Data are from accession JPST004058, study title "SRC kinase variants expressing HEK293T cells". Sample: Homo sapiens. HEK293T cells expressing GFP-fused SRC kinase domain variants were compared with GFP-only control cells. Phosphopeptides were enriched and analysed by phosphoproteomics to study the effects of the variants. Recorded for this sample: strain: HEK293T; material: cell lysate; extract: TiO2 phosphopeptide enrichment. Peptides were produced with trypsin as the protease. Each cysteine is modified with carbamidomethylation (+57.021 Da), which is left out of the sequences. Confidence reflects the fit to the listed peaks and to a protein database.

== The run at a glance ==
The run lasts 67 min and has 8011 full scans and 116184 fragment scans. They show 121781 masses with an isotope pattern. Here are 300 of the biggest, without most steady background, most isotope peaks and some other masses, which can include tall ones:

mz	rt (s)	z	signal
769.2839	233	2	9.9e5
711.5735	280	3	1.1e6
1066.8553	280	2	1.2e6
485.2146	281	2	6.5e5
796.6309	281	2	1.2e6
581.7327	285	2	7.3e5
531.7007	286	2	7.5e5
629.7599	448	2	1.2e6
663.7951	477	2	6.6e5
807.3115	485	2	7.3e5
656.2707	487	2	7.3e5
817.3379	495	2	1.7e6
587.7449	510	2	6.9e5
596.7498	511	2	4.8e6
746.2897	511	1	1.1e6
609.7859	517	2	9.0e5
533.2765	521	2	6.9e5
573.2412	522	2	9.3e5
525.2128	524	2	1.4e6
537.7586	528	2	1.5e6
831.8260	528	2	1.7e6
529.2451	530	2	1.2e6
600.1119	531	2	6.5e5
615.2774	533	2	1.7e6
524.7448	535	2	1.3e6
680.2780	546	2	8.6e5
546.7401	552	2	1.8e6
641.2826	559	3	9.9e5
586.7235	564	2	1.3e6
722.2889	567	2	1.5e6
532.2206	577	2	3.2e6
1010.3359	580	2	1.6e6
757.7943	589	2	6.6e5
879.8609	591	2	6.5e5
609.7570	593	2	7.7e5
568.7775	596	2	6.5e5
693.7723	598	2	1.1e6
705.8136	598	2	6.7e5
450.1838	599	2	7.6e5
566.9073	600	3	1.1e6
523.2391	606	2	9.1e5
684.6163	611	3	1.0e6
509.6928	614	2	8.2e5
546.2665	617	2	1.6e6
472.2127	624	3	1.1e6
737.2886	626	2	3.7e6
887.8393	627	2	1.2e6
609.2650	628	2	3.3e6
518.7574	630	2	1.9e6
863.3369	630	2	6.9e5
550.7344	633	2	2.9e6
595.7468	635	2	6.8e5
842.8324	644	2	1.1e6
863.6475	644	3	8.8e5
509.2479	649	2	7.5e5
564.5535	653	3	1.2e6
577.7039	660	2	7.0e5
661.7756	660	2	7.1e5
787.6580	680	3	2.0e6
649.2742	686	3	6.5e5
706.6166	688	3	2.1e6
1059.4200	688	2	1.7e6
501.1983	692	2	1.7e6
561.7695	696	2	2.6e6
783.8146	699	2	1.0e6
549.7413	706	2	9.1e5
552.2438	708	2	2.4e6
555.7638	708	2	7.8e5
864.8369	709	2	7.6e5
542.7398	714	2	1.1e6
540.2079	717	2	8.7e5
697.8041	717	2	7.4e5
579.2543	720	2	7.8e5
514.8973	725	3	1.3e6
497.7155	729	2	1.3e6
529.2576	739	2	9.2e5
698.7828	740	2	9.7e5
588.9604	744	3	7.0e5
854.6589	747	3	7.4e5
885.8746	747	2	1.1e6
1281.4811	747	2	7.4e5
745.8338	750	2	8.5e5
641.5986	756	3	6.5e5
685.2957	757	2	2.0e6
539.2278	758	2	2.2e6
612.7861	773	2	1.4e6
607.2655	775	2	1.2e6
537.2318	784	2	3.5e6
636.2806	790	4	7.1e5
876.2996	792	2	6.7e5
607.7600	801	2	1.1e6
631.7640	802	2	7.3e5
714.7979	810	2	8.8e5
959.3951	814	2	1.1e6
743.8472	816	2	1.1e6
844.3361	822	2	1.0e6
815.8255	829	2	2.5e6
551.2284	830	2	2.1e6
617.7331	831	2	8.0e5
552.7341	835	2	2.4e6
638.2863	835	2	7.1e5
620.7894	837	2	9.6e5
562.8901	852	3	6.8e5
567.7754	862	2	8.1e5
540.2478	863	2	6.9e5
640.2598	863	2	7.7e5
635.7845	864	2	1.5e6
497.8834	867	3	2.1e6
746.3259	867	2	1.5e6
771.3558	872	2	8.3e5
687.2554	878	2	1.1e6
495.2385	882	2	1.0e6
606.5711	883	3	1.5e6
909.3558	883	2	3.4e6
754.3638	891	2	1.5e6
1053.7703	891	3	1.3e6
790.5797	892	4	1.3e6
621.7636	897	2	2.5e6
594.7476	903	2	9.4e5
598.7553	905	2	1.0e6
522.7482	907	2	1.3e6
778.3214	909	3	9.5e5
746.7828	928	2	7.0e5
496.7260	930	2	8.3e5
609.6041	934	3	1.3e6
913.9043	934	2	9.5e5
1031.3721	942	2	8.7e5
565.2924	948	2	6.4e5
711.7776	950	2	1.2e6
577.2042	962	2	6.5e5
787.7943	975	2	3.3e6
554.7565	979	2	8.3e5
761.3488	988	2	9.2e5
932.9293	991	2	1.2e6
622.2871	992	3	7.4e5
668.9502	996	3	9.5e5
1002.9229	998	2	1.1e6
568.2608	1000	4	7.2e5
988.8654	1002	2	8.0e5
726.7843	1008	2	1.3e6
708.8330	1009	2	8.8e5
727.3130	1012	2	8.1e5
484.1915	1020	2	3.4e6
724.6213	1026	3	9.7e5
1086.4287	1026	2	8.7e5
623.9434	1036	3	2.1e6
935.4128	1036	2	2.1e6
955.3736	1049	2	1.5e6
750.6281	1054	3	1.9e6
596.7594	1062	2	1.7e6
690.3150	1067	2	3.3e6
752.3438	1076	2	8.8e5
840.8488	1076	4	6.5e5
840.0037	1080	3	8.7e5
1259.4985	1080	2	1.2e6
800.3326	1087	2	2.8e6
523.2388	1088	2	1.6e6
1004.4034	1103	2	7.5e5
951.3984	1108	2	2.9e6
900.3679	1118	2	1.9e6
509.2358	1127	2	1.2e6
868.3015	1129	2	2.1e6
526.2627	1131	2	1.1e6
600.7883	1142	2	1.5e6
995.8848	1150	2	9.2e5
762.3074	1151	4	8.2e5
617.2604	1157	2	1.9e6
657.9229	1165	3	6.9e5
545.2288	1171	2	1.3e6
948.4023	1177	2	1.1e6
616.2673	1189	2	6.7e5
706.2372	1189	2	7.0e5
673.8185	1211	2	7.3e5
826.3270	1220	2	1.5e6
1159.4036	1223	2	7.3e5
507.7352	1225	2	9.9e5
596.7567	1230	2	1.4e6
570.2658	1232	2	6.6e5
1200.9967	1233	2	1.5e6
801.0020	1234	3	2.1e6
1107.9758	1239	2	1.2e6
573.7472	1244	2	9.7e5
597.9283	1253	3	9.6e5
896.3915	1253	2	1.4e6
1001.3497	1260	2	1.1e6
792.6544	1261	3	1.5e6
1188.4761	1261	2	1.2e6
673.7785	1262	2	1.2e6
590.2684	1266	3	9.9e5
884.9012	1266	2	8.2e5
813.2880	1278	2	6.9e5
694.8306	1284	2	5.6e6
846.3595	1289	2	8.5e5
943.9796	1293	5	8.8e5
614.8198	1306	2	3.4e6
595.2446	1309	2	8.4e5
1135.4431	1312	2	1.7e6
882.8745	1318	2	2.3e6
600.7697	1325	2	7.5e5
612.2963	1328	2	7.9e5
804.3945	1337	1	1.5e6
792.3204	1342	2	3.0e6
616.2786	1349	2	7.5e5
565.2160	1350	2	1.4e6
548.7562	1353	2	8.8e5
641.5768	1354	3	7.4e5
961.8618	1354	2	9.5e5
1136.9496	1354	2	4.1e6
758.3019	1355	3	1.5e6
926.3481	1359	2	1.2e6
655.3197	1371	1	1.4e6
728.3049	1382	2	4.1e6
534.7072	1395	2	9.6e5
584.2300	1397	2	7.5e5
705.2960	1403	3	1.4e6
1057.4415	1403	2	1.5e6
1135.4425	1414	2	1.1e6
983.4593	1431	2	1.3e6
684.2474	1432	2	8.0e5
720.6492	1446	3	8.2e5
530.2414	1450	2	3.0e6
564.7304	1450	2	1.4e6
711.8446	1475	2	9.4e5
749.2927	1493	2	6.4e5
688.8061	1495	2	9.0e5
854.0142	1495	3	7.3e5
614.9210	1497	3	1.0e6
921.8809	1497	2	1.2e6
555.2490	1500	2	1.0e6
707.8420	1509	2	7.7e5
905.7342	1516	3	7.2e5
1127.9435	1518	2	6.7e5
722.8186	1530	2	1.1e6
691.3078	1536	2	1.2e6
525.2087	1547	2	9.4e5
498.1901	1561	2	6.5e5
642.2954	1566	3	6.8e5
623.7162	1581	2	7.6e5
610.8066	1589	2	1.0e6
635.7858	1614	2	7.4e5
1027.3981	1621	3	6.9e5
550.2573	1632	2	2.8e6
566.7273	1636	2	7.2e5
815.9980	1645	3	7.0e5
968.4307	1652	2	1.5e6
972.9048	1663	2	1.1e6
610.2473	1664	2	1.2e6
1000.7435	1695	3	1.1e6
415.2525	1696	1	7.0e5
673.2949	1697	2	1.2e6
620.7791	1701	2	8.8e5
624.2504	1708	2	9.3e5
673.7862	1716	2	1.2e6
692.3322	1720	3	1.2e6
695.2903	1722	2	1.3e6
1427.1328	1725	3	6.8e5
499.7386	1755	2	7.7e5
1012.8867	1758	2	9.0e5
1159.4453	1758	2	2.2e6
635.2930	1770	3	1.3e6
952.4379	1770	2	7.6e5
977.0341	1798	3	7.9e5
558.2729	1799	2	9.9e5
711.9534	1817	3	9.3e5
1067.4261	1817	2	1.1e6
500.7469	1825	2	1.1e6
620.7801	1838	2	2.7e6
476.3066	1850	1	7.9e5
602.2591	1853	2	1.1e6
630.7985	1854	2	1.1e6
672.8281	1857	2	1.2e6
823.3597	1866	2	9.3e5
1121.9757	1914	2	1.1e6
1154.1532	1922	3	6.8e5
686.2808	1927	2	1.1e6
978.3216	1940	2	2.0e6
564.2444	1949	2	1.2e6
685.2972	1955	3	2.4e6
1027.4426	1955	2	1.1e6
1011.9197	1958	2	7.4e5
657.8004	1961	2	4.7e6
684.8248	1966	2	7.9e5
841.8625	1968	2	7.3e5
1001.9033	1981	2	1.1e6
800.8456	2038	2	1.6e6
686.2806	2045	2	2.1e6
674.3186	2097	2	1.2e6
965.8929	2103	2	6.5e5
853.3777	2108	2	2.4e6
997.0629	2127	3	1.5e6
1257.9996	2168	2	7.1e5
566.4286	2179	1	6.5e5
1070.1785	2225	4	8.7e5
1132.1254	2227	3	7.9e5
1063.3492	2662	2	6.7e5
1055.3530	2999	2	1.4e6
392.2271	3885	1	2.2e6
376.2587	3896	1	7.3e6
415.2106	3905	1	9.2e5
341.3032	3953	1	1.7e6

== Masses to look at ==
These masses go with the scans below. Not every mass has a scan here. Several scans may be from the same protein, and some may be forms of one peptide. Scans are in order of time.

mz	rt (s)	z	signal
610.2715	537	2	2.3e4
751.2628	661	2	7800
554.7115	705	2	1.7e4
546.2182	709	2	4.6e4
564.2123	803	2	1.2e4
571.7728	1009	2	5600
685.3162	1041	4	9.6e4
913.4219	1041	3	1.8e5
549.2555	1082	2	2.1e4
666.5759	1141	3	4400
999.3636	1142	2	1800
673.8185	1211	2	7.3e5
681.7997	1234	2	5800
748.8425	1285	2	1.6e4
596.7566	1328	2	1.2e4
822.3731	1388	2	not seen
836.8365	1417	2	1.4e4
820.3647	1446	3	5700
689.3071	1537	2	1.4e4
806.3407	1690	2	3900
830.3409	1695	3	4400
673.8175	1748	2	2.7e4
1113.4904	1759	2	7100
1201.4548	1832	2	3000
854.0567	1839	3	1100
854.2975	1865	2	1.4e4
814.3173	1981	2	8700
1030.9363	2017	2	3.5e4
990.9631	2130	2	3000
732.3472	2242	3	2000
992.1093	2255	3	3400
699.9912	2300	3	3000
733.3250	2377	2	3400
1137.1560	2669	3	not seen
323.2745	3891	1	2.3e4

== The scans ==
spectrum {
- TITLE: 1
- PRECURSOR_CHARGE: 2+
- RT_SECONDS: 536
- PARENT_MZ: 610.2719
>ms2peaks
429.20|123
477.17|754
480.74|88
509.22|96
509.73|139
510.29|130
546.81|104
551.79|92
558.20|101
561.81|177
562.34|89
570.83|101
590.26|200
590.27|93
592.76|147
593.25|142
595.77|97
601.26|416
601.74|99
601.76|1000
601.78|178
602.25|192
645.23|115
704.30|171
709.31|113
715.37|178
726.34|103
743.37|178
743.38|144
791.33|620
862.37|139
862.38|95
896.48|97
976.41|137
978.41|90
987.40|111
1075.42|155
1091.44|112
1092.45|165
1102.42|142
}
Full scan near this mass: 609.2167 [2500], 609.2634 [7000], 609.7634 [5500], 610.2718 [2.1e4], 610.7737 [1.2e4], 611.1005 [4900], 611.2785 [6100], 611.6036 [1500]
Fragment annotation: {"y3": 477.17, "y4": 590.26, "y5": 704.30, "y6": 791.33, "y7": 862.37, "y8": 976.41, "y9": 1091.44, "b4": 429.20, "b7": 743.37, "b7-NH3": 726.34, "a7": 715.37, "parent-H2O²⁺": 601.26, "parent-NH3²⁺": 601.76, "internal-SNIY(+79.97)": 558.20}
Peptide call: KDNASNIY(+79.97)SK, 0.99
Protein: Golgin subfamily A member 5 (GOLGA5, Q8TBA6)

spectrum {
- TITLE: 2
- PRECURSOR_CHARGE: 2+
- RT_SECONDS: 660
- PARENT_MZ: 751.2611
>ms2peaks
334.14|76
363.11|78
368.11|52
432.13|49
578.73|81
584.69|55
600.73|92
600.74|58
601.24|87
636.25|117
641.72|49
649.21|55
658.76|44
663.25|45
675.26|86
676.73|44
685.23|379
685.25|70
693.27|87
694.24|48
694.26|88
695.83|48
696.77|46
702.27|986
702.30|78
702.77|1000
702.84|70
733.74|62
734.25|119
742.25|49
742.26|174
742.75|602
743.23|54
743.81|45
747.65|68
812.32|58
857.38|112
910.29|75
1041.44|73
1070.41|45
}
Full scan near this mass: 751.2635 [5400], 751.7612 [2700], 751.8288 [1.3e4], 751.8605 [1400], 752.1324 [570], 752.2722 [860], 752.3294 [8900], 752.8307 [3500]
Fragment annotation: {"b7": 910.29, "b3-H2O": 334.14, "b7-H3PO4": 812.32, "b9-H3PO4": 1070.41, "parent-H3PO4²⁺": 702.27, "parent-H2O²⁺": 742.26, "parent-NH3²⁺": 742.75, "parent-H3PO4²⁺ 13C": 702.77}
Peptide call: STYFS(+79.97)DEEELSD, 0.45; alternatively S(+79.97)TYFSDEEELSD, 0.05; alternatively other, 0.50
Protein: Zinc finger CCHC-type and RNA-binding motif-containing protein 1 (ZCRB1, Q8TBF4), if the peptide is right

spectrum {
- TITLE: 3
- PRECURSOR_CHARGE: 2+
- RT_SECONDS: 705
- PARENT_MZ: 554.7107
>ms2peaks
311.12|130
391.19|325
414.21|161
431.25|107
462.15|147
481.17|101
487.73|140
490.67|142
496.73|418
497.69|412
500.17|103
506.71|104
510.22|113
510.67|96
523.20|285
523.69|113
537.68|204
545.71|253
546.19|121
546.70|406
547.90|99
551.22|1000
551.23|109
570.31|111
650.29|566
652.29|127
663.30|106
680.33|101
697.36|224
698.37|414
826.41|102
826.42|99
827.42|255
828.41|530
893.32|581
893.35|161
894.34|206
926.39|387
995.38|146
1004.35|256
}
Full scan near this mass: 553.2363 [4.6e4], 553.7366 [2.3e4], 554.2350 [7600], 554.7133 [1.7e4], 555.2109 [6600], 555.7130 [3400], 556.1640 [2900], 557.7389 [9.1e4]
Fragment annotation: {"y3": 391.19, "y4": 551.22, "y5": 650.29, "y6": 893.32, "y7²⁺": 497.69, "parent-H2O²⁺": 545.71, "parent-NH3²⁺": 546.19}
Peptide call: NTY(+79.97)VCSER, 0.95
Protein: MAP/microtubule affinity-regulating kinase 3 (MARK3, P27448)

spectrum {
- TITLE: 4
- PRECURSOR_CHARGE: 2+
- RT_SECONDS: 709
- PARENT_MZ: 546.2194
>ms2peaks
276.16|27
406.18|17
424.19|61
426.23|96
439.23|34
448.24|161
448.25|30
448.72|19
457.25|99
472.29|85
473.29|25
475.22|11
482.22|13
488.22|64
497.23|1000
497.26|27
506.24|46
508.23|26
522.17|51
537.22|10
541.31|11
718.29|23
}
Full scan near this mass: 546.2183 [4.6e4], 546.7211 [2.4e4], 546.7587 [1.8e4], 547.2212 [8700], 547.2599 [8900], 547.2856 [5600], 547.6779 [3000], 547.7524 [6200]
Fragment annotation: {"y4": 472.29, "y5-H3PO4": 541.31, "b4-H3PO4": 522.17, "parent-H3PO4²⁺": 497.23, "parent-H2O²⁺": 537.22}
Peptide call: RS(+79.97)ES(+79.97)LSPR, 0.80; alternatively RS(+79.97)ESLS(+79.97)PR, 0.10
Protein: Protein SCAF11 (SCAF11, Q99590)

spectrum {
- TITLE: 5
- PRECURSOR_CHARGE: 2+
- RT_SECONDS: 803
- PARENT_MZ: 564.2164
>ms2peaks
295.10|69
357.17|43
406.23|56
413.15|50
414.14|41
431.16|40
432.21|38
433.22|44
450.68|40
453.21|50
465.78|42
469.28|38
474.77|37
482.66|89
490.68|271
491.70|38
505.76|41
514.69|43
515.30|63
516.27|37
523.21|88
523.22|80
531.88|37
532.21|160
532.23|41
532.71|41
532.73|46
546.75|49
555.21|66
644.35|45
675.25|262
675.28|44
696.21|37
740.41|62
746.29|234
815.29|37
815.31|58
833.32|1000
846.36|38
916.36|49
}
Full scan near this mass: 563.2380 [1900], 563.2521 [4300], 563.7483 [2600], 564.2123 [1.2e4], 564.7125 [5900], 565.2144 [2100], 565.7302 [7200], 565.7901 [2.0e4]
Fragment annotation: {"y3": 432.21, "y4": 675.25, "y5": 746.29, "y6": 833.32, "y7²⁺": 490.68, "b5": 696.21, "y6-H2O": 815.31, "y7-CH4SO": 916.36, "parent-CH4SO²⁺": 532.21, "parent-H2O²⁺": 555.21}
Peptide call: FM(+15.99)SAY(+79.97)EQR, 0.99
Protein: Splicing factor 3A subunit 2 (SF3A2, Q15428)

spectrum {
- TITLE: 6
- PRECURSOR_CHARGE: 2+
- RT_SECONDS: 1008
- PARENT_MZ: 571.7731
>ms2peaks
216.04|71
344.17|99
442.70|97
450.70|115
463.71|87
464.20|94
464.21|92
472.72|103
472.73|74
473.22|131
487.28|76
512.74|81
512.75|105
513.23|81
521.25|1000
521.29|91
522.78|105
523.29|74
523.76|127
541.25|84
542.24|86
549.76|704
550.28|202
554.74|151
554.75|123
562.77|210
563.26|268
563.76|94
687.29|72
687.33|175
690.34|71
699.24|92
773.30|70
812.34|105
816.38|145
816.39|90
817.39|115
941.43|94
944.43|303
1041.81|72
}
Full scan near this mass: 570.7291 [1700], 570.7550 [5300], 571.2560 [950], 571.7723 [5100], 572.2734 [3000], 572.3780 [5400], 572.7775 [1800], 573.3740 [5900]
Fragment annotation: {"y4": 687.33, "y4²⁺": 344.17, "y5": 816.38, "y6": 944.43, "y6²⁺": 472.72, "y7²⁺": 521.25, "b5": 699.24, "y6-H2O²⁺": 463.71, "y6-NH3²⁺": 464.21, "y7-NH3²⁺": 512.74, "parent-H3PO4²⁺": 522.78, "parent-H2O²⁺": 562.77, "parent-NH3²⁺": 563.26, "imm(Y(ph))": 216.04}
Peptide call: TPQEY(+79.97)LRR, 0.99
Protein: Gem-associated protein 2 (GEMIN2, O14893)

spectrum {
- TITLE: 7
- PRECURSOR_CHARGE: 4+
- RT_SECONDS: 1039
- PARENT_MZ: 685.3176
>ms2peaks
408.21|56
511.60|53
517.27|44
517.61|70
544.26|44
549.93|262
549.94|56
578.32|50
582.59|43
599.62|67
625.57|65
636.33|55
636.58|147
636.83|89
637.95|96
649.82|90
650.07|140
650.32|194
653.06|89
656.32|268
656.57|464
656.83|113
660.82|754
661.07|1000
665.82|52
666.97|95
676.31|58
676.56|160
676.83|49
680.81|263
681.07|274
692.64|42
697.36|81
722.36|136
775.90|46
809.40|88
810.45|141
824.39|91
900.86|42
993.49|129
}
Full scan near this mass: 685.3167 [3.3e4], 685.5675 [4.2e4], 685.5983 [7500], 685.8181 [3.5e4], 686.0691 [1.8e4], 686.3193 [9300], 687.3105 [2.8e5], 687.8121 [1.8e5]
Fragment annotation: {"y4": 408.21, "y6": 578.32, "y8": 722.36, "y9": 809.40, "y11": 993.49, "y17²⁺": 900.86, "b6": 697.36, "b7": 810.45, "b14³⁺": 582.59, "b14-H3PO4²⁺": 824.39, "parent-H3PO4⁴⁺": 660.82, "parent-H2O⁴⁺": 680.81, "parent-NH3⁴⁺": 681.07, "parent-H3PO4⁴⁺ 13C": 661.07}
Peptide call: ERPVQSLKTS(+79.97)RDTS(+79.97)PSSGSAVSSSK, 0.40; alternatively ERPVQSLKT(+79.97)SRDTS(+79.97)PSSGSAVSSSK, 0.15; alternatively ERPVQSLKTSRDT(+79.97)S(+79.97)PSSGSAVSSSK, 0.15; alternatively other, 0.30
Protein: Periphilin-1 (PPHLN1, Q8NEY8), if the peptide is right

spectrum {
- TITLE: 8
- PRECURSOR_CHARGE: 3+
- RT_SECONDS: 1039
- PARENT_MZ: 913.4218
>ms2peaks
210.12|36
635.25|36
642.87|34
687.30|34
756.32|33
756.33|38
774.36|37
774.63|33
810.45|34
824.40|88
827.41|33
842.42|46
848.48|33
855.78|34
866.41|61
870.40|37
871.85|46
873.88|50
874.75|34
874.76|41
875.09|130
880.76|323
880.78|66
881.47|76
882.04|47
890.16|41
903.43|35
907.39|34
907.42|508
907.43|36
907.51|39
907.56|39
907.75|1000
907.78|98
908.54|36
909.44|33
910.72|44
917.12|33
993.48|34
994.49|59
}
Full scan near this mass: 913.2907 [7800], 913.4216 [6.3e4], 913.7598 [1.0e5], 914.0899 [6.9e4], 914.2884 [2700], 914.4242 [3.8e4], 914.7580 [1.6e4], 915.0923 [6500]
Fragment annotation: {"y11": 993.48, "y24³⁺": 870.40, "b7": 810.45, "b14-H3PO4²⁺": 824.40, "parent-H3PO4³⁺": 880.76, "parent-H2O³⁺": 907.42, "parent-NH3³⁺": 907.75}
Peptide call: ERPVQSLKTS(+79.97)RDTS(+79.97)PSSGSAVSSSK, 0.20; alternatively ERPVQSLKT(+79.97)SRDTS(+79.97)PSSGSAVSSSK, 0.10; alternatively ERPVQSLKTSRDT(+79.97)S(+79.97)PSSGSAVSSSK, 0.10; alternatively other, 0.60
Protein: Periphilin-1 (PPHLN1, Q8NEY8), if the peptide is right

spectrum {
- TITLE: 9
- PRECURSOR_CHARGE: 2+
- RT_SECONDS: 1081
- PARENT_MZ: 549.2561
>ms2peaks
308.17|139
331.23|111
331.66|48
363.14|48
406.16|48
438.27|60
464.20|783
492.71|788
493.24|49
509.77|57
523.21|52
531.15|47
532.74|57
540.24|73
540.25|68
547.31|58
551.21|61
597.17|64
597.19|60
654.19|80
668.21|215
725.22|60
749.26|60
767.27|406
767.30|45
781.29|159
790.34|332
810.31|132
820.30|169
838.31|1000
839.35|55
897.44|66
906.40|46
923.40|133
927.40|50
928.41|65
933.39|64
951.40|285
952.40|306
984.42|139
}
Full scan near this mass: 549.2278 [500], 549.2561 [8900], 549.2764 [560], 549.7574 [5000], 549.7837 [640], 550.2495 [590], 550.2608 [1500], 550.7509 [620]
Fragment annotation: {"y3": 331.23, "y5": 547.31, "y6": 790.34, "y7": 927.40, "y7²⁺": 464.20, "y8": 984.42, "y8²⁺": 492.71, "b3": 308.17, "b4": 551.21, "b6": 767.27, "b7": 838.31, "b8": 951.40, "b6-H2O": 749.26, "b7-H2O": 820.30, "b8-H2O": 933.39, "a4": 523.21, "a7": 810.31, "a8": 923.40, "parent-H2O²⁺": 540.25, "internal-HY(+79.97)TD": 597.17, "b8 13C": 952.40}
Peptide call: LGHY(+79.97)TDAIK, 0.99
Protein: Small glutamine-rich tetratricopeptide repeat-containing protein beta (SGTB, Q96EQ0)

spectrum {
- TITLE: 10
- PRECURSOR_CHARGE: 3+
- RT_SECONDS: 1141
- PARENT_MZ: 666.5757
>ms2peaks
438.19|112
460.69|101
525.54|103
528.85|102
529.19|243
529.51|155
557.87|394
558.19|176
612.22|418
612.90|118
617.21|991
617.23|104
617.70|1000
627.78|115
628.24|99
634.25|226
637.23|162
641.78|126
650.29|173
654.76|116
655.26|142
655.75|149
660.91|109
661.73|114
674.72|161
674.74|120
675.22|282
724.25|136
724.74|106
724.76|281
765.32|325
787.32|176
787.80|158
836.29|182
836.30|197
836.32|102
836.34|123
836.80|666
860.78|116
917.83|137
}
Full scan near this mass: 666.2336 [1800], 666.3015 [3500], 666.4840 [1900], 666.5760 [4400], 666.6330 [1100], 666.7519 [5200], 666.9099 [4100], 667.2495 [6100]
Fragment annotation: {"y8²⁺": 617.21, "y9²⁺": 674.72, "y10²⁺": 724.25, "y11³⁺": 528.85, "y12²⁺": 836.29, "y12³⁺": 557.87, "y13²⁺": 917.83, "y13³⁺": 612.22, "b5": 650.29, "b6": 765.32, "parent-NH3³⁺": 660.91, "y8²⁺ 13C": 617.70}
Peptide call: YYSHVDY(+79.97)RDY(+79.97)DEGR, 0.90
Protein: Periphilin-1 (PPHLN1, Q8NEY8)

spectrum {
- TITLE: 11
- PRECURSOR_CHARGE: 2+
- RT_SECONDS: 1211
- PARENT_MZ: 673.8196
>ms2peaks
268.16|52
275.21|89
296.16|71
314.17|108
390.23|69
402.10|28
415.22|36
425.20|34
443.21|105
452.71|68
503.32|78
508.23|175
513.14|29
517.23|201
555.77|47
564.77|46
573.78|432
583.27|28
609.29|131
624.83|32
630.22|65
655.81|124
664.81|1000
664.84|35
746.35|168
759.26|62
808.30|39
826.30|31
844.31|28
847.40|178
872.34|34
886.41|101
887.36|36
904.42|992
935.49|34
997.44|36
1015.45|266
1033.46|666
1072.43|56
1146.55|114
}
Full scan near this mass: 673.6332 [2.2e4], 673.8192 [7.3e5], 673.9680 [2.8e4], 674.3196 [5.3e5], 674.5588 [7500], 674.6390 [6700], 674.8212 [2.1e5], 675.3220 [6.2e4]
Fragment annotation: {"y2": 275.21, "y3": 390.23, "y4": 503.32, "y5": 746.35, "y6": 847.40, "y7": 904.42, "y7²⁺": 452.71, "y8": 1033.46, "y8²⁺": 517.23, "y9": 1146.55, "y9²⁺": 573.78, "y10²⁺": 609.29, "b3": 314.17, "b4": 443.21, "b7": 844.31, "b9": 1072.43, "y7-H2O": 886.41, "y8-H2O": 1015.45, "y8-H2O²⁺": 508.23, "y9-H2O²⁺": 564.77, "b3-H2O": 296.16, "b4-H2O": 425.20, "b6-H2O": 583.27, "b7-H2O": 826.30, "a4": 415.22, "parent-H3PO4²⁺": 624.83, "parent-H2O²⁺": 664.81, "internal-GTY(+79.97)": 402.10}
Peptide call: EAIEGTY(+79.97)IDKK, 0.99
Protein: Small ribosomal subunit protein uS17 (RPS11, P62280)

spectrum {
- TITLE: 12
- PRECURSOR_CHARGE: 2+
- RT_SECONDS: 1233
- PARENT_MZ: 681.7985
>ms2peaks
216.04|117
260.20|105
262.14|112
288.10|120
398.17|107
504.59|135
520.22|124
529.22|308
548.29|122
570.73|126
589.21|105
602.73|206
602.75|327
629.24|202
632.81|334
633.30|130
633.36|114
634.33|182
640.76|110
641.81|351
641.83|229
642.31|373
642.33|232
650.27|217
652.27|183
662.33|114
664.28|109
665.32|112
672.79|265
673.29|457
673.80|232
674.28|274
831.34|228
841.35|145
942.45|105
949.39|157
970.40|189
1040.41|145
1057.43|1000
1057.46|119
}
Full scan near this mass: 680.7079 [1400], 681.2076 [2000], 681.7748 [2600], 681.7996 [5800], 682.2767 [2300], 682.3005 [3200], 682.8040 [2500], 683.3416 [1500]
Fragment annotation: {"y7": 949.39, "b6": 841.35, "b7": 970.40, "parent-H3PO4²⁺": 632.81, "parent-H2O²⁺": 672.79, "parent-NH3²⁺": 673.29}
Peptide call: RQEAIY(+79.97)EMSR, 0.90
Protein: Neuroepithelial cell-transforming gene 1 protein (NET1, Q7Z628)

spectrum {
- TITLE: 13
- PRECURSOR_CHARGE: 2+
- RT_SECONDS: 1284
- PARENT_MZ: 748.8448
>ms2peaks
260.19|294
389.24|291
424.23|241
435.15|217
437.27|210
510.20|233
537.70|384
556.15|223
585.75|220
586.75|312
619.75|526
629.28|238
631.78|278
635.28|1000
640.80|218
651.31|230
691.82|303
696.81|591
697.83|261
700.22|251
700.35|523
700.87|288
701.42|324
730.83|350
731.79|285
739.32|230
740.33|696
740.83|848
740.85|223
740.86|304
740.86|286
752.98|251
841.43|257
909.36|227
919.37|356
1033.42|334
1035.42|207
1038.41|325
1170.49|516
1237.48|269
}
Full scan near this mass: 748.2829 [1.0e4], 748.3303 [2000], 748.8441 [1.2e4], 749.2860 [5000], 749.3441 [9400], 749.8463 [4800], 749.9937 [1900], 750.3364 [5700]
Fragment annotation: {"y2": 260.19, "y3": 389.24, "y7": 919.37, "y8": 1033.42, "y9": 1170.49, "y9²⁺": 585.75, "y10²⁺": 635.28, "y11²⁺": 691.82, "b10": 1237.48, "b8-H2O²⁺": 510.20, "parent-NH3²⁺": 740.33, "parent-NH3²⁺ 13C": 740.83}
Peptide call: NIVHNY(+79.97)SEAEIK, 0.98
Protein: Epsin-1 (EPN1, Q9Y6I3) (or a close relative)

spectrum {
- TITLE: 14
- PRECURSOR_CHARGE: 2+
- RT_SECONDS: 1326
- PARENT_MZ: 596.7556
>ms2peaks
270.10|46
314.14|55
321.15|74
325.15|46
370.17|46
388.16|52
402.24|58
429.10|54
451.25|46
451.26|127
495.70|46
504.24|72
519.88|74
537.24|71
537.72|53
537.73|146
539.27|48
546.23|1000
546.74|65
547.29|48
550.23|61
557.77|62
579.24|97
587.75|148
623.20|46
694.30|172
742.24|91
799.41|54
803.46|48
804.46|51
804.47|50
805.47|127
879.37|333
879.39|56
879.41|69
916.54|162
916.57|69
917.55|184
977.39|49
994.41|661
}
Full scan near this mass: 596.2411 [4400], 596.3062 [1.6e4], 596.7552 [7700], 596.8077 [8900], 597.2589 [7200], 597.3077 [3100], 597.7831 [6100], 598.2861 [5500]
Fragment annotation: {"y3": 451.26, "y4": 694.30, "y6": 879.37, "y7": 994.41, "y8²⁺": 546.23, "b3": 314.14, "b6": 742.24, "y2-NH3": 321.15, "y7-NH3": 977.39, "y8-H2O²⁺": 537.24, "y8-NH3²⁺": 537.72, "parent-H2O²⁺": 587.75}
Peptide call: TPDGQY(+79.97)IYR, 0.98
Protein: Chromosome transmission fidelity protein 18 homolog (CHTF18, Q8WVB6)

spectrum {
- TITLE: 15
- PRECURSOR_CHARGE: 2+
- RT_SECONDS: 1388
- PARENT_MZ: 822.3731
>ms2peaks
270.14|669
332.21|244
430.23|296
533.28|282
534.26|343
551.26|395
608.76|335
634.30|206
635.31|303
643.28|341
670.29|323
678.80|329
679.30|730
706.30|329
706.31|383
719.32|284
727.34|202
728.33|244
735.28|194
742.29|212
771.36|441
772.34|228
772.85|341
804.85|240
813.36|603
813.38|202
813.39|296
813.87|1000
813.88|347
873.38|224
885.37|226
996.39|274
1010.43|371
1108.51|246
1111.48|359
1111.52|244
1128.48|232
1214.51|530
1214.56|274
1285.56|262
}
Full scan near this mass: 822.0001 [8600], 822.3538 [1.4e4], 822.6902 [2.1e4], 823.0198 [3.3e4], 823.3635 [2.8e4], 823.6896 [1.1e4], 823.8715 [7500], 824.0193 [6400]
Fragment annotation: {"y6": 634.30, "y7": 771.36, "y10": 1214.51, "y11": 1285.56, "y11²⁺": 643.28, "y12²⁺": 678.80, "y13²⁺": 728.33, "b5": 430.23, "b8": 873.38, "b9": 1010.43, "b10": 1111.48, "y8-H2O": 996.39, "y12-NH3²⁺": 670.29, "b3-H2O": 270.14, "parent-H2O²⁺": 813.36, "parent-H2O²⁺ 13C": 813.87}
Peptide call: TSVAASLY(+79.97)HTPSDSK, 0.99
Protein: Probable helicase senataxin (SETX, Q7Z333)

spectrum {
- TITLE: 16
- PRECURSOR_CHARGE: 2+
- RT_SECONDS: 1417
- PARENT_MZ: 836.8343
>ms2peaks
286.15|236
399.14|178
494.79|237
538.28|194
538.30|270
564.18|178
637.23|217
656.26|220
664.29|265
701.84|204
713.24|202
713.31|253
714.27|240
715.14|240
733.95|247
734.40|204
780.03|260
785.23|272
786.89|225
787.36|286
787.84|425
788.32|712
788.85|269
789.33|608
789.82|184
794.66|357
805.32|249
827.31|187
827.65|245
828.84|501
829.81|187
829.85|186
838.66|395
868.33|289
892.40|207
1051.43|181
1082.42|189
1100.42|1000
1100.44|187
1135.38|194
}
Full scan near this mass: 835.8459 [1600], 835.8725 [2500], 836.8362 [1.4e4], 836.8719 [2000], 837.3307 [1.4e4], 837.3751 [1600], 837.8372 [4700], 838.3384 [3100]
Fragment annotation: {"y7": 805.32, "y9": 1135.38, "b4": 538.28, "b6": 868.33, "parent-H3PO4²⁺": 787.84}
Peptide call: LTWHSY(+79.97)PSEDDDK, 0.35; alternatively LTWHS(+79.97)YPSEDDDK, 0.25; alternatively other, 0.40
Protein: Chromobox protein homolog 1 (CBX1, P83916), if the peptide is right

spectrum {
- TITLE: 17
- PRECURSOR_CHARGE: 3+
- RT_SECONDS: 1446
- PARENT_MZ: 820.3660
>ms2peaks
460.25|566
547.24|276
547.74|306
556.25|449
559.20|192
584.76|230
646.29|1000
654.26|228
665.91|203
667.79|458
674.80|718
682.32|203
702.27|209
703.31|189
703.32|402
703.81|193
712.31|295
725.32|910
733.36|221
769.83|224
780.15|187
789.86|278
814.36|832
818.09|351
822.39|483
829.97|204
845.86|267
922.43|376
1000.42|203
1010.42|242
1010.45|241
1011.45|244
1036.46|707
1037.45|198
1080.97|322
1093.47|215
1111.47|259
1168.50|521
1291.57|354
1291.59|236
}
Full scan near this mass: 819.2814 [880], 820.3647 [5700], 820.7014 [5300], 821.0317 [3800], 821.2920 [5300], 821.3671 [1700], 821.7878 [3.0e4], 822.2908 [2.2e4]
Fragment annotation: {"y4": 460.25, "y7": 733.36, "y10": 1036.46, "y13": 1291.57, "y13²⁺": 646.29, "y14²⁺": 674.80, "y15²⁺": 725.32, "b10": 1010.42, "b11": 1111.47, "b11²⁺": 556.25, "b12": 1168.50, "b12²⁺": 584.76, "b15²⁺": 712.31, "b16²⁺": 769.83, "b21²⁺": 1000.42, "b11-H2O": 1093.47, "b11-H2O²⁺": 547.24, "b11-NH3²⁺": 547.74, "b14-H2O²⁺": 667.79, "b15-H2O²⁺": 703.31, "b15-NH3²⁺": 703.81, "parent-H2O³⁺": 814.36}
Peptide call: RASGLS(+79.97)TEGATGPSADTSGSELDGR, 0.40; alternatively RAS(+79.97)GLSTEGATGPSADTSGSELDGR, 0.35; alternatively RASGLST(+79.97)EGATGPSADTSGSELDGR, 0.15
Protein: Neuroepithelial cell-transforming gene 1 protein (NET1, Q7Z628)

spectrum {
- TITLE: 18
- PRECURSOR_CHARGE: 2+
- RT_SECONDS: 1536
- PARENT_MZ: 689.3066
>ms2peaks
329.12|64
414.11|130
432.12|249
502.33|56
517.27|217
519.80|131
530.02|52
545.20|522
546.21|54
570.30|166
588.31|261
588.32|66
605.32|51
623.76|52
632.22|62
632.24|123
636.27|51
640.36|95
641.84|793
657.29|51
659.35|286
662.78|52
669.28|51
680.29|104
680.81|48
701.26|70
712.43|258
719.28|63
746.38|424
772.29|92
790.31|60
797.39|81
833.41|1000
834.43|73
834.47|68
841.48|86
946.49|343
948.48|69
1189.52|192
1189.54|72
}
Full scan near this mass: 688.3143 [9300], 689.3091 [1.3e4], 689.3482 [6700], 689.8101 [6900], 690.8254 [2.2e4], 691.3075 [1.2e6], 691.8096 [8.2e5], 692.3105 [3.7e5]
Fragment annotation: {"y4": 517.27, "y5": 588.31, "y6": 659.35, "y7": 746.38, "y8": 833.41, "y9": 946.49, "y10": 1189.52, "b3": 432.12, "b4": 545.20, "b5": 632.24, "b6": 719.28, "b7": 790.31, "y5-H2O": 570.30, "b3-H2O": 414.11, "b6-H2O": 701.26, "b7-H2O": 772.29, "parent-H2O²⁺": 680.29}
Peptide call: STY(+79.97)ISSAADNIR, 0.99
Protein: Golgin subfamily A member 5 (GOLGA5, Q8TBA6)

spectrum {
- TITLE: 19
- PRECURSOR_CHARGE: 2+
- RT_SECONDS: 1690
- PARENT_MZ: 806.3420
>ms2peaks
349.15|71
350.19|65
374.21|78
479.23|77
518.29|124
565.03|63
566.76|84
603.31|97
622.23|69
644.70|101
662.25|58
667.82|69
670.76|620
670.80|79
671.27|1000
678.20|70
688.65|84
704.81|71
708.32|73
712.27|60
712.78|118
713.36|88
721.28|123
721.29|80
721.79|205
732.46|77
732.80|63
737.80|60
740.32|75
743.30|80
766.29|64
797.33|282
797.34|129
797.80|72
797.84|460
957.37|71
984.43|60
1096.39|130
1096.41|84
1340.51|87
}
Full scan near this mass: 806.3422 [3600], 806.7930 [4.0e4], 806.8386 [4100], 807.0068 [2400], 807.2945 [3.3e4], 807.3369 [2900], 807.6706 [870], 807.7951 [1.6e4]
Fragment annotation: {"y9": 1096.39, "y10²⁺": 622.23, "y11": 1340.51, "y11²⁺": 670.76, "y12²⁺": 721.28, "b6": 603.31, "y11-NH3²⁺": 662.25, "y12-H2O²⁺": 712.27, "b7-H2O": 713.36, "parent-H2O²⁺": 797.33, "y11²⁺ 13C": 671.27, "y12²⁺ 13C": 721.79}
Peptide call: LGTPFSQDSSY(+79.97)SSR, 0.50; alternatively LGTPFSQDS(+79.97)SYSSR, 0.10; alternatively LGTPFSQDSS(+79.97)YSSR, 0.10; alternatively LGTPFSQDSSYS(+79.97)SR, 0.10; alternatively other, 0.20
Protein: Histone-lysine N-methyltransferase SETD1B (SETD1B, Q9UPS6), if the peptide is right

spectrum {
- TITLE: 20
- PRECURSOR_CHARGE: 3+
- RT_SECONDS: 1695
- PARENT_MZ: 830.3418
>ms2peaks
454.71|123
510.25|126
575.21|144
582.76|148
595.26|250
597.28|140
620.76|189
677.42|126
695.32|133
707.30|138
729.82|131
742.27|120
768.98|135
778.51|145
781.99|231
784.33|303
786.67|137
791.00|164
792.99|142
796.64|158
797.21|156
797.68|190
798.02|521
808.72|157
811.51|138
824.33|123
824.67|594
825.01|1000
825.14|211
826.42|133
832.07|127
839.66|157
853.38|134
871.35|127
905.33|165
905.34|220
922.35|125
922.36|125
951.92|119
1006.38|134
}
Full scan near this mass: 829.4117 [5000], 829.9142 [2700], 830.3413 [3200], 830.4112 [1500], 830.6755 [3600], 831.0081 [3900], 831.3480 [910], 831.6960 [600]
Fragment annotation: nothing assigned
Peptide call: unassigned

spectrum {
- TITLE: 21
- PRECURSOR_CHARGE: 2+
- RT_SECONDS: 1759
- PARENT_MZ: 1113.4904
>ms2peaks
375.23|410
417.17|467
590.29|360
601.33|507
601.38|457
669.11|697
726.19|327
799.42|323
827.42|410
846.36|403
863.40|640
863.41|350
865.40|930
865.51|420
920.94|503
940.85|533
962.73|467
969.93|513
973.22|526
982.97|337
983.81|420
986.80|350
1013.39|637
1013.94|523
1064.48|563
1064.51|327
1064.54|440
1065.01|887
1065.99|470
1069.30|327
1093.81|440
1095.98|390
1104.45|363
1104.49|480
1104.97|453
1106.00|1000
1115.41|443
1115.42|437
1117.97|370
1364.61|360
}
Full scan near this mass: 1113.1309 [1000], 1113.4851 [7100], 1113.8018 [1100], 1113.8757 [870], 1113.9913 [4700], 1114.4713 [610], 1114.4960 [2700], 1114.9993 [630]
Fragment annotation: {"y3": 375.23, "y5": 601.33, "y7": 827.42, "b4": 417.17, "b8": 863.40, "b8-NH3": 846.36, "parent-H3PO4²⁺": 1064.51, "parent-H2O²⁺": 1104.49, "parent-NH3²⁺": 1104.97}
Peptide call: NSSQSLM(+15.99)VPQSGS(+79.97)PEPESIR, 0.80; alternatively NSSQSLM(+15.99)VPQS(+79.97)GSPEPESIR, 0.05
Protein: Multiple PDZ domain protein (MPDZ, O75970)

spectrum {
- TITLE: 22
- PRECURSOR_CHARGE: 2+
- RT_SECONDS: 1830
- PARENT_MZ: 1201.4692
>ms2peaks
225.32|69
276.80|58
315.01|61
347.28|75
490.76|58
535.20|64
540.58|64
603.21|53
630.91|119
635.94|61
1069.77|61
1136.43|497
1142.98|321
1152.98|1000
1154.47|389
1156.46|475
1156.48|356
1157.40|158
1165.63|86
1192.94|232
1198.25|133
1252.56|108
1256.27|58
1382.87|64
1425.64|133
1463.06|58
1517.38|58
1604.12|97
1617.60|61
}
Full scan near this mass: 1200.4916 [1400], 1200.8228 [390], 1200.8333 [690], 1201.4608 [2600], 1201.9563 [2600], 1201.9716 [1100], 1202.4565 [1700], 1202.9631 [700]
Fragment annotation: nothing assigned
Peptide call: none found

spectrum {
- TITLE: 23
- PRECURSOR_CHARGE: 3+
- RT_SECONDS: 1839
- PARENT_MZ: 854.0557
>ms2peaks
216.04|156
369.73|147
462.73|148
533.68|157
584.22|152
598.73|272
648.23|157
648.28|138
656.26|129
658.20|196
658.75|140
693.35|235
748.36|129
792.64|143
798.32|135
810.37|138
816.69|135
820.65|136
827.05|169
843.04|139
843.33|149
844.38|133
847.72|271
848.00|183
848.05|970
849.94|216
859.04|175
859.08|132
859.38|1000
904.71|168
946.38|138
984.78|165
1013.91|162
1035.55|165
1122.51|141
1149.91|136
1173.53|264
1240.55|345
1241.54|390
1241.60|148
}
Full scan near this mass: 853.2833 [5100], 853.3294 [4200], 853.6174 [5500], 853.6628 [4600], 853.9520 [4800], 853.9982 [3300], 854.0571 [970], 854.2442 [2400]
Fragment annotation: {"y6": 693.35, "parent-H2O³⁺": 847.72, "parent-NH3³⁺": 848.05, "imm(Y(ph))": 216.04}
Peptide call: NTDY(+79.97)TELHQQNTDLIYQTGPK selected as M+1, 0.45; alternatively other, 0.55
Protein: Golgin subfamily A member 5 (GOLGA5, Q8TBA6), if the peptide is right

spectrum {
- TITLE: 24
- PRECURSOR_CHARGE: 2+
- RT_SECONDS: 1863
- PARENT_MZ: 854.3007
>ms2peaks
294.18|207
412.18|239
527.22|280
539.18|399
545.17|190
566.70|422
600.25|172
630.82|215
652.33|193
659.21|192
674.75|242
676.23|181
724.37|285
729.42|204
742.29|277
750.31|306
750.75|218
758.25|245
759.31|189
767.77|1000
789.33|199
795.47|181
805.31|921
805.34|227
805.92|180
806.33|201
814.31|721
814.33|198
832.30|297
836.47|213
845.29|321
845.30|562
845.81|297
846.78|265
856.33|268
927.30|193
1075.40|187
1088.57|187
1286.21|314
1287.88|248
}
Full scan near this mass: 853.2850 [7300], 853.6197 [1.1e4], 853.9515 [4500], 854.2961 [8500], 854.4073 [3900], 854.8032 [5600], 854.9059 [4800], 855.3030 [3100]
Fragment annotation: {"y4": 676.23, "y7²⁺": 566.70, "y9²⁺": 674.75, "y10²⁺": 767.77, "b6": 789.33, "y4-NH3": 659.21, "b10-H2O²⁺": 758.25, "parent-H3PO4²⁺": 805.31, "parent-H2O²⁺": 845.30}
Peptide call: (+42.01)-MWSEGRY(+79.97)EY(+79.97)ER, 0.98
Protein: Periphilin-1 (PPHLN1, Q8NEY8)

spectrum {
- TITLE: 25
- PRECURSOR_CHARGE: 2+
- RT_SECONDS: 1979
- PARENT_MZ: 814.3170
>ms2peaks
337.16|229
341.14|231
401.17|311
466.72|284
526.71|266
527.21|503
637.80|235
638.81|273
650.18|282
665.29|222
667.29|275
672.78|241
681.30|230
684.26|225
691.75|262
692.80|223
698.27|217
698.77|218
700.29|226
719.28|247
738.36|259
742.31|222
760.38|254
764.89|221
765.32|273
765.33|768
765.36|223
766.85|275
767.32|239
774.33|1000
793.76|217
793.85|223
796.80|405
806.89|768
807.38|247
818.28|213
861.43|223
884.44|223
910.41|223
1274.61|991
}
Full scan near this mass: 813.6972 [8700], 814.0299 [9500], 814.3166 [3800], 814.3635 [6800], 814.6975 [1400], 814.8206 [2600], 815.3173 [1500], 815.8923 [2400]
Fragment annotation: {"y7²⁺": 526.71, "y10-NH3²⁺": 719.28, "parent-H3PO4²⁺": 765.33}
Peptide call: (+42.01)-MWSEGRY(+79.97)EYER, 0.35; alternatively (+42.01)-MWS(+79.97)EGRYEYER, 0.15; alternatively (+42.01)-MWSEGRYEY(+79.97)ER, 0.10; alternatively other, 0.40
Protein: Periphilin-1 (PPHLN1, Q8NEY8), if the peptide is right

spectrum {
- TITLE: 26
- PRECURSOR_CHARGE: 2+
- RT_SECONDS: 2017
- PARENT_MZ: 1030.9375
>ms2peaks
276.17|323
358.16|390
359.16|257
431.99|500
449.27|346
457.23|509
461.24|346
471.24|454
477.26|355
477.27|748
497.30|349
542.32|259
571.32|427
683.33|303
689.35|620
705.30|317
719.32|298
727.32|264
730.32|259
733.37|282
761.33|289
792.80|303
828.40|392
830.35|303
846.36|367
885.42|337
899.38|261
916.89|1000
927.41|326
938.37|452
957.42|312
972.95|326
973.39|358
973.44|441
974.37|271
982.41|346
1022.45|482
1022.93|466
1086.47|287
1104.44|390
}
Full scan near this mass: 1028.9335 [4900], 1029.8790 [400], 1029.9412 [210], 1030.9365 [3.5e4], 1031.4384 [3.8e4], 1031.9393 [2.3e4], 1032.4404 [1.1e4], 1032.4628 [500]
Fragment annotation: {"y6": 846.36, "y8": 1104.44, "y14²⁺": 916.89, "b3": 358.16, "b4": 457.23, "b7": 828.40, "b8": 957.42, "b9": 1086.47, "parent-NH3²⁺": 1022.45, "internal-EEVL": 471.24}
Peptide call: VEEVLEEEEEEY(+79.97)VVEK, 0.90
Protein: Chromobox protein homolog 1 (CBX1, P83916)

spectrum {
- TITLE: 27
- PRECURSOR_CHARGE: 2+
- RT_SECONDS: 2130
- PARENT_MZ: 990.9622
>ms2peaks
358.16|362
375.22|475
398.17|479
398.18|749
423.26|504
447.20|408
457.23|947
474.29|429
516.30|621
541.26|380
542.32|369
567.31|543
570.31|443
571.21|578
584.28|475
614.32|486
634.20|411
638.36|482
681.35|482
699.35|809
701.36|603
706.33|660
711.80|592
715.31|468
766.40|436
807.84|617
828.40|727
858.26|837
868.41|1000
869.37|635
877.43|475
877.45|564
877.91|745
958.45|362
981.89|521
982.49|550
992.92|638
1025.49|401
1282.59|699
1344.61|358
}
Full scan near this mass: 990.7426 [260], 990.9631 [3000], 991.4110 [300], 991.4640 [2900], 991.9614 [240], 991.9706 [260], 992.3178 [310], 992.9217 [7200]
Against scan 26, the neutral mass is about 79.95 Da lighter. Recurring here: that scan's b3, b4 and b7. Moved by the same mass: that scan's y6 to 766.40.
Fragment annotation: {"y3": 375.22, "y4": 474.29, "y6": 766.40, "y10": 1282.59, "b3": 358.16, "b4": 457.23, "b5": 570.31, "b6": 699.35, "b7": 828.40, "y7-H2O": 877.43, "b6-H2O": 681.35}
Peptide call: VEEVLEEEEEEYVVEK, 0.99
Protein: Chromobox protein homolog 1 (CBX1, P83916)

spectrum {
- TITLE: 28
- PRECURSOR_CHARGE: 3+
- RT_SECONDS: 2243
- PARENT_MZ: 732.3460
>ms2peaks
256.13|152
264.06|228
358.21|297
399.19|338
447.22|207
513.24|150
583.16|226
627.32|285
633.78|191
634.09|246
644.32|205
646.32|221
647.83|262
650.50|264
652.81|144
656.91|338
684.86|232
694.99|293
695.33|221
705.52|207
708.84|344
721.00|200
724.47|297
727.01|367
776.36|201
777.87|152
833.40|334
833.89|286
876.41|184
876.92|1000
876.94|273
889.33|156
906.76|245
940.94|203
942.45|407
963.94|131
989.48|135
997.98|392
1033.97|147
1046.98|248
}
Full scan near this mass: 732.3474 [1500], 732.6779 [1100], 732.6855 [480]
Fragment annotation: {"y4": 358.21, "y14²⁺": 776.36, "y16²⁺": 876.41, "y17²⁺": 940.94, "b6": 644.32, "b5-H2O": 513.24}
Peptide call: NSLESISSIDRELS(+79.97)PEGPGK, 0.55; alternatively other, 0.45
Protein: Protein scribble homolog (SCRIB, Q14160), if the peptide is right

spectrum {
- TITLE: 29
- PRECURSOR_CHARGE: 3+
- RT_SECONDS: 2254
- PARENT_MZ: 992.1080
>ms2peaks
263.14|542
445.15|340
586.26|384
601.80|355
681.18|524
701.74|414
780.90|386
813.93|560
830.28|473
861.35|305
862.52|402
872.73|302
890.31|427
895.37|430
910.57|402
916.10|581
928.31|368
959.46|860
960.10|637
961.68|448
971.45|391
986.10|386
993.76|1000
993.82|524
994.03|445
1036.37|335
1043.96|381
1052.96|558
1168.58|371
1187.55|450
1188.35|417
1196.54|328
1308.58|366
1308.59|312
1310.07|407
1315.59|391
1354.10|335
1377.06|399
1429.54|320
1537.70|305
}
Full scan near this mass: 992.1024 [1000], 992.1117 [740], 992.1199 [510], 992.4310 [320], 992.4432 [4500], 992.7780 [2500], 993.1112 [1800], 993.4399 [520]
Fragment annotation: {"y13²⁺": 895.37, "y16²⁺": 1052.96, "b5": 586.26, "b9": 971.45, "y16-H2O²⁺": 1043.96, "b11-NH3": 1168.58, "parent-H3PO4³⁺": 959.46, "parent-H2O³⁺": 986.10}
Peptide call: MVEPENAVTITPLRPEDDY(+79.97)S(+79.97)PRER, 0.55; alternatively other, 0.45
Protein: Protein scribble homolog (SCRIB, Q14160), if the peptide is right

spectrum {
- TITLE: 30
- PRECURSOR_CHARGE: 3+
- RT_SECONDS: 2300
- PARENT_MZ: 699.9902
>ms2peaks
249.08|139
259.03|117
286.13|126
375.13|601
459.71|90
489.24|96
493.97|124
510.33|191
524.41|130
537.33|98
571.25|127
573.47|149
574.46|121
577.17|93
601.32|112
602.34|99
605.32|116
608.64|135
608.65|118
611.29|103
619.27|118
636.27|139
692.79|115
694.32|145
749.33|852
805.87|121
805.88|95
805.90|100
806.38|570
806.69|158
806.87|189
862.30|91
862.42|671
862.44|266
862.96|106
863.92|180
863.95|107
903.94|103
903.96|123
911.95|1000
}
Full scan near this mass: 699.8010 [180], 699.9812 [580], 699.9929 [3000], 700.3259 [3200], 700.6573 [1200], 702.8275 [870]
Fragment annotation: {"y11²⁺": 692.79, "y12²⁺": 749.33, "y13²⁺": 805.88, "y14²⁺": 862.42, "y15²⁺": 911.95, "b3": 375.13, "b11-NH3²⁺": 611.29, "parent-NH3³⁺": 694.32}
Peptide call: DCVLIINHDTGEY(+79.97)VLEK, 0.85; alternatively DCVLIINHDT(+79.97)GEYVLEK, 0.05
Protein: ELL-associated factor 1 (EAF1, Q96JC9)

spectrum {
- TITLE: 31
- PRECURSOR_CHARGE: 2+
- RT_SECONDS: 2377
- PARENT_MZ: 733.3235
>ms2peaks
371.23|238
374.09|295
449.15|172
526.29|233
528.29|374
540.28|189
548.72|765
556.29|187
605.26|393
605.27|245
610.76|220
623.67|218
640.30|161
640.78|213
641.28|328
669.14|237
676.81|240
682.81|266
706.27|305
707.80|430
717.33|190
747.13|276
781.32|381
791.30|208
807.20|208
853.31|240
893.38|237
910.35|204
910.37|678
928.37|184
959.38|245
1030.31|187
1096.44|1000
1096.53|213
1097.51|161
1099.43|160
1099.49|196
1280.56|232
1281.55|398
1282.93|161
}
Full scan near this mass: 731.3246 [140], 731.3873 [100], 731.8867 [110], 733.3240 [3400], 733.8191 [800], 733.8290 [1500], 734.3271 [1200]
Fragment annotation: {"y5": 781.32, "y6": 910.37, "y7": 1096.44, "y7²⁺": 548.72, "y8²⁺": 605.26, "y9": 1280.56, "y9²⁺": 640.78, "b5": 556.29, "b7": 928.37, "b7-H2O": 910.35, "y9²⁺ 13C": 641.28}
Peptide call: NAALWEY(+79.97)EVYK, 0.85; alternatively NAALWEYEVY(+79.97)K, 0.15
Protein: Vacuolar protein sorting-associated protein 41 homolog (VPS41, P49754)

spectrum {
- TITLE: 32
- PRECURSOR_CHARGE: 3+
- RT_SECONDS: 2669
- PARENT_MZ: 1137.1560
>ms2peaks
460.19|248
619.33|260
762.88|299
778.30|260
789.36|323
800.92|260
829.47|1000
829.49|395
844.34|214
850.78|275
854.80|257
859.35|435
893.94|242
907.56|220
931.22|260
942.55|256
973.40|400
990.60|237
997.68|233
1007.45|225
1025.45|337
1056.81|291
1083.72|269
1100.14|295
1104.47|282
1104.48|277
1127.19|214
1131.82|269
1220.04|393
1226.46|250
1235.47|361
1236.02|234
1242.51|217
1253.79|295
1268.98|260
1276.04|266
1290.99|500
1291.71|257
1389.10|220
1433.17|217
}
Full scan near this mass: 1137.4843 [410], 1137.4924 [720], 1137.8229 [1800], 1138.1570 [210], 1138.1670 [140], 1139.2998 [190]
Fragment annotation: {"y5": 619.33, "y7": 829.47, "y8": 942.55, "b8": 859.35, "b9": 973.40}
Peptide call: ETNNSNAQNPS(+79.97)EEEGEGQDEDILPLTLEEK, 0.60; alternatively other, 0.40
Protein: 52 kDa repressor of the inhibitor of the protein kinase (THAP12, O43422), if the peptide is right

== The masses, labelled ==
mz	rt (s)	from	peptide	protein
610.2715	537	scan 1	KDNASNIY(+79.97)SK	GOLGA5
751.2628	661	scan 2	STYFS(+79.97)DEEELSD (only a guess)	ZCRB1, if the peptide is right
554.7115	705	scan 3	NTY(+79.97)VCSER	MARK3
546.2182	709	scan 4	RS(+79.97)ES(+79.97)LSPR (site uncertain)	SCAF11
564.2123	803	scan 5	FM(+15.99)SAY(+79.97)EQR	SF3A2
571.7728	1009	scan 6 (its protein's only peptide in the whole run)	TPQEY(+79.97)LRR	GEMIN2 (rests on one peptide)
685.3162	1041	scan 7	ERPVQSLKTS(+79.97)RDTS(+79.97)PSSGSAVSSSK (only a guess)	PPHLN1, if the peptide is right
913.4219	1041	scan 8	ERPVQSLKTS(+79.97)RDTS(+79.97)PSSGSAVSSSK (only a guess)	PPHLN1, if the peptide is right
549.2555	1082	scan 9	LGHY(+79.97)TDAIK	SGTB
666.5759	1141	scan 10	YYSHVDY(+79.97)RDY(+79.97)DEGR	PPHLN1
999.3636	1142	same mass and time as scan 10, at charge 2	YYSHVDY(+79.97)RDY(+79.97)DEGR	PPHLN1
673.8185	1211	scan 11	EAIEGTY(+79.97)IDKK	RPS11
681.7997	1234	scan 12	RQEAIY(+79.97)EMSR	NET1
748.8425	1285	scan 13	NIVHNY(+79.97)SEAEIK	EPN1 (or a close relative)
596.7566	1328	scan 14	TPDGQY(+79.97)IYR	CHTF18
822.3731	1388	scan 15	TSVAASLY(+79.97)HTPSDSK	SETX
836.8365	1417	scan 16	LTWHSY(+79.97)PSEDDDK (only a guess)	CBX1, if the peptide is right
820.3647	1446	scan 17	RASGLS(+79.97)TEGATGPSADTSGSELDGR (site uncertain)	NET1
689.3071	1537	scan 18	STY(+79.97)ISSAADNIR	GOLGA5
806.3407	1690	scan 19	LGTPFSQDSSY(+79.97)SSR (only a guess)	SETD1B, if the peptide is right
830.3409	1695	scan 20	not assigned	-
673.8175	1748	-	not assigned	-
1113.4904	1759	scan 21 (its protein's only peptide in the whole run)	NSSQSLM(+15.99)VPQSGS(+79.97)PEPESIR (site uncertain)	MPDZ (rests on one peptide)
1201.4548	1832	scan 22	not assigned	-
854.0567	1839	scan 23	NTDY(+79.97)TELHQQNTDLIYQTGPK selected as M+1 (only a guess)	GOLGA5, if the peptide is right
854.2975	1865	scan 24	(+42.01)-MWSEGRY(+79.97)EY(+79.97)ER	PPHLN1
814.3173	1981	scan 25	(+42.01)-MWSEGRY(+79.97)EYER (only a guess)	PPHLN1, if the peptide is right
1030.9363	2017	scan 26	VEEVLEEEEEEY(+79.97)VVEK	CBX1
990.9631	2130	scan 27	VEEVLEEEEEEYVVEK	CBX1
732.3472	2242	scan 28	NSLESISSIDRELS(+79.97)PEGPGK (uncertain)	SCRIB, if the peptide is right
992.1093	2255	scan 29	MVEPENAVTITPLRPEDDY(+79.97)S(+79.97)PRER (uncertain)	SCRIB, if the peptide is right
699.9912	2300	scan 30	DCVLIINHDTGEY(+79.97)VLEK (site uncertain)	EAF1
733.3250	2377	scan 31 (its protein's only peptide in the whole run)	NAALWEY(+79.97)EVYK (site uncertain)	VPS41 (rests on one peptide)
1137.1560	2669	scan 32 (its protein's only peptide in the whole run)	ETNNSNAQNPS(+79.97)EEEGEGQDEDILPLTLEEK (uncertain)	THAP12, if the peptide is right (rests on one peptide)
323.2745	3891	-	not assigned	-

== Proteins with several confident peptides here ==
- Scans 1 and 18: 2 peptides of Golgin subfamily A member 5 (GOLGA5, Q8TBA6). These scans cover residues 29-38 and 60-71 of its 731 residues. Scan 23 may belong here too.
- Scans 10 and 24: 2 peptides of Periphilin-1 (PPHLN1, Q8NEY8). These scans cover residues 1-11 and 52-65 of its 458 residues. Scans 7, 8 and 25 may belong here too.
- Scans 12 and 17: 2 peptides of Neuroepithelial cell-transforming gene 1 protein (NET1, Q7Z628). These scans cover residues 19-43 and 175-184 of its 596 residues.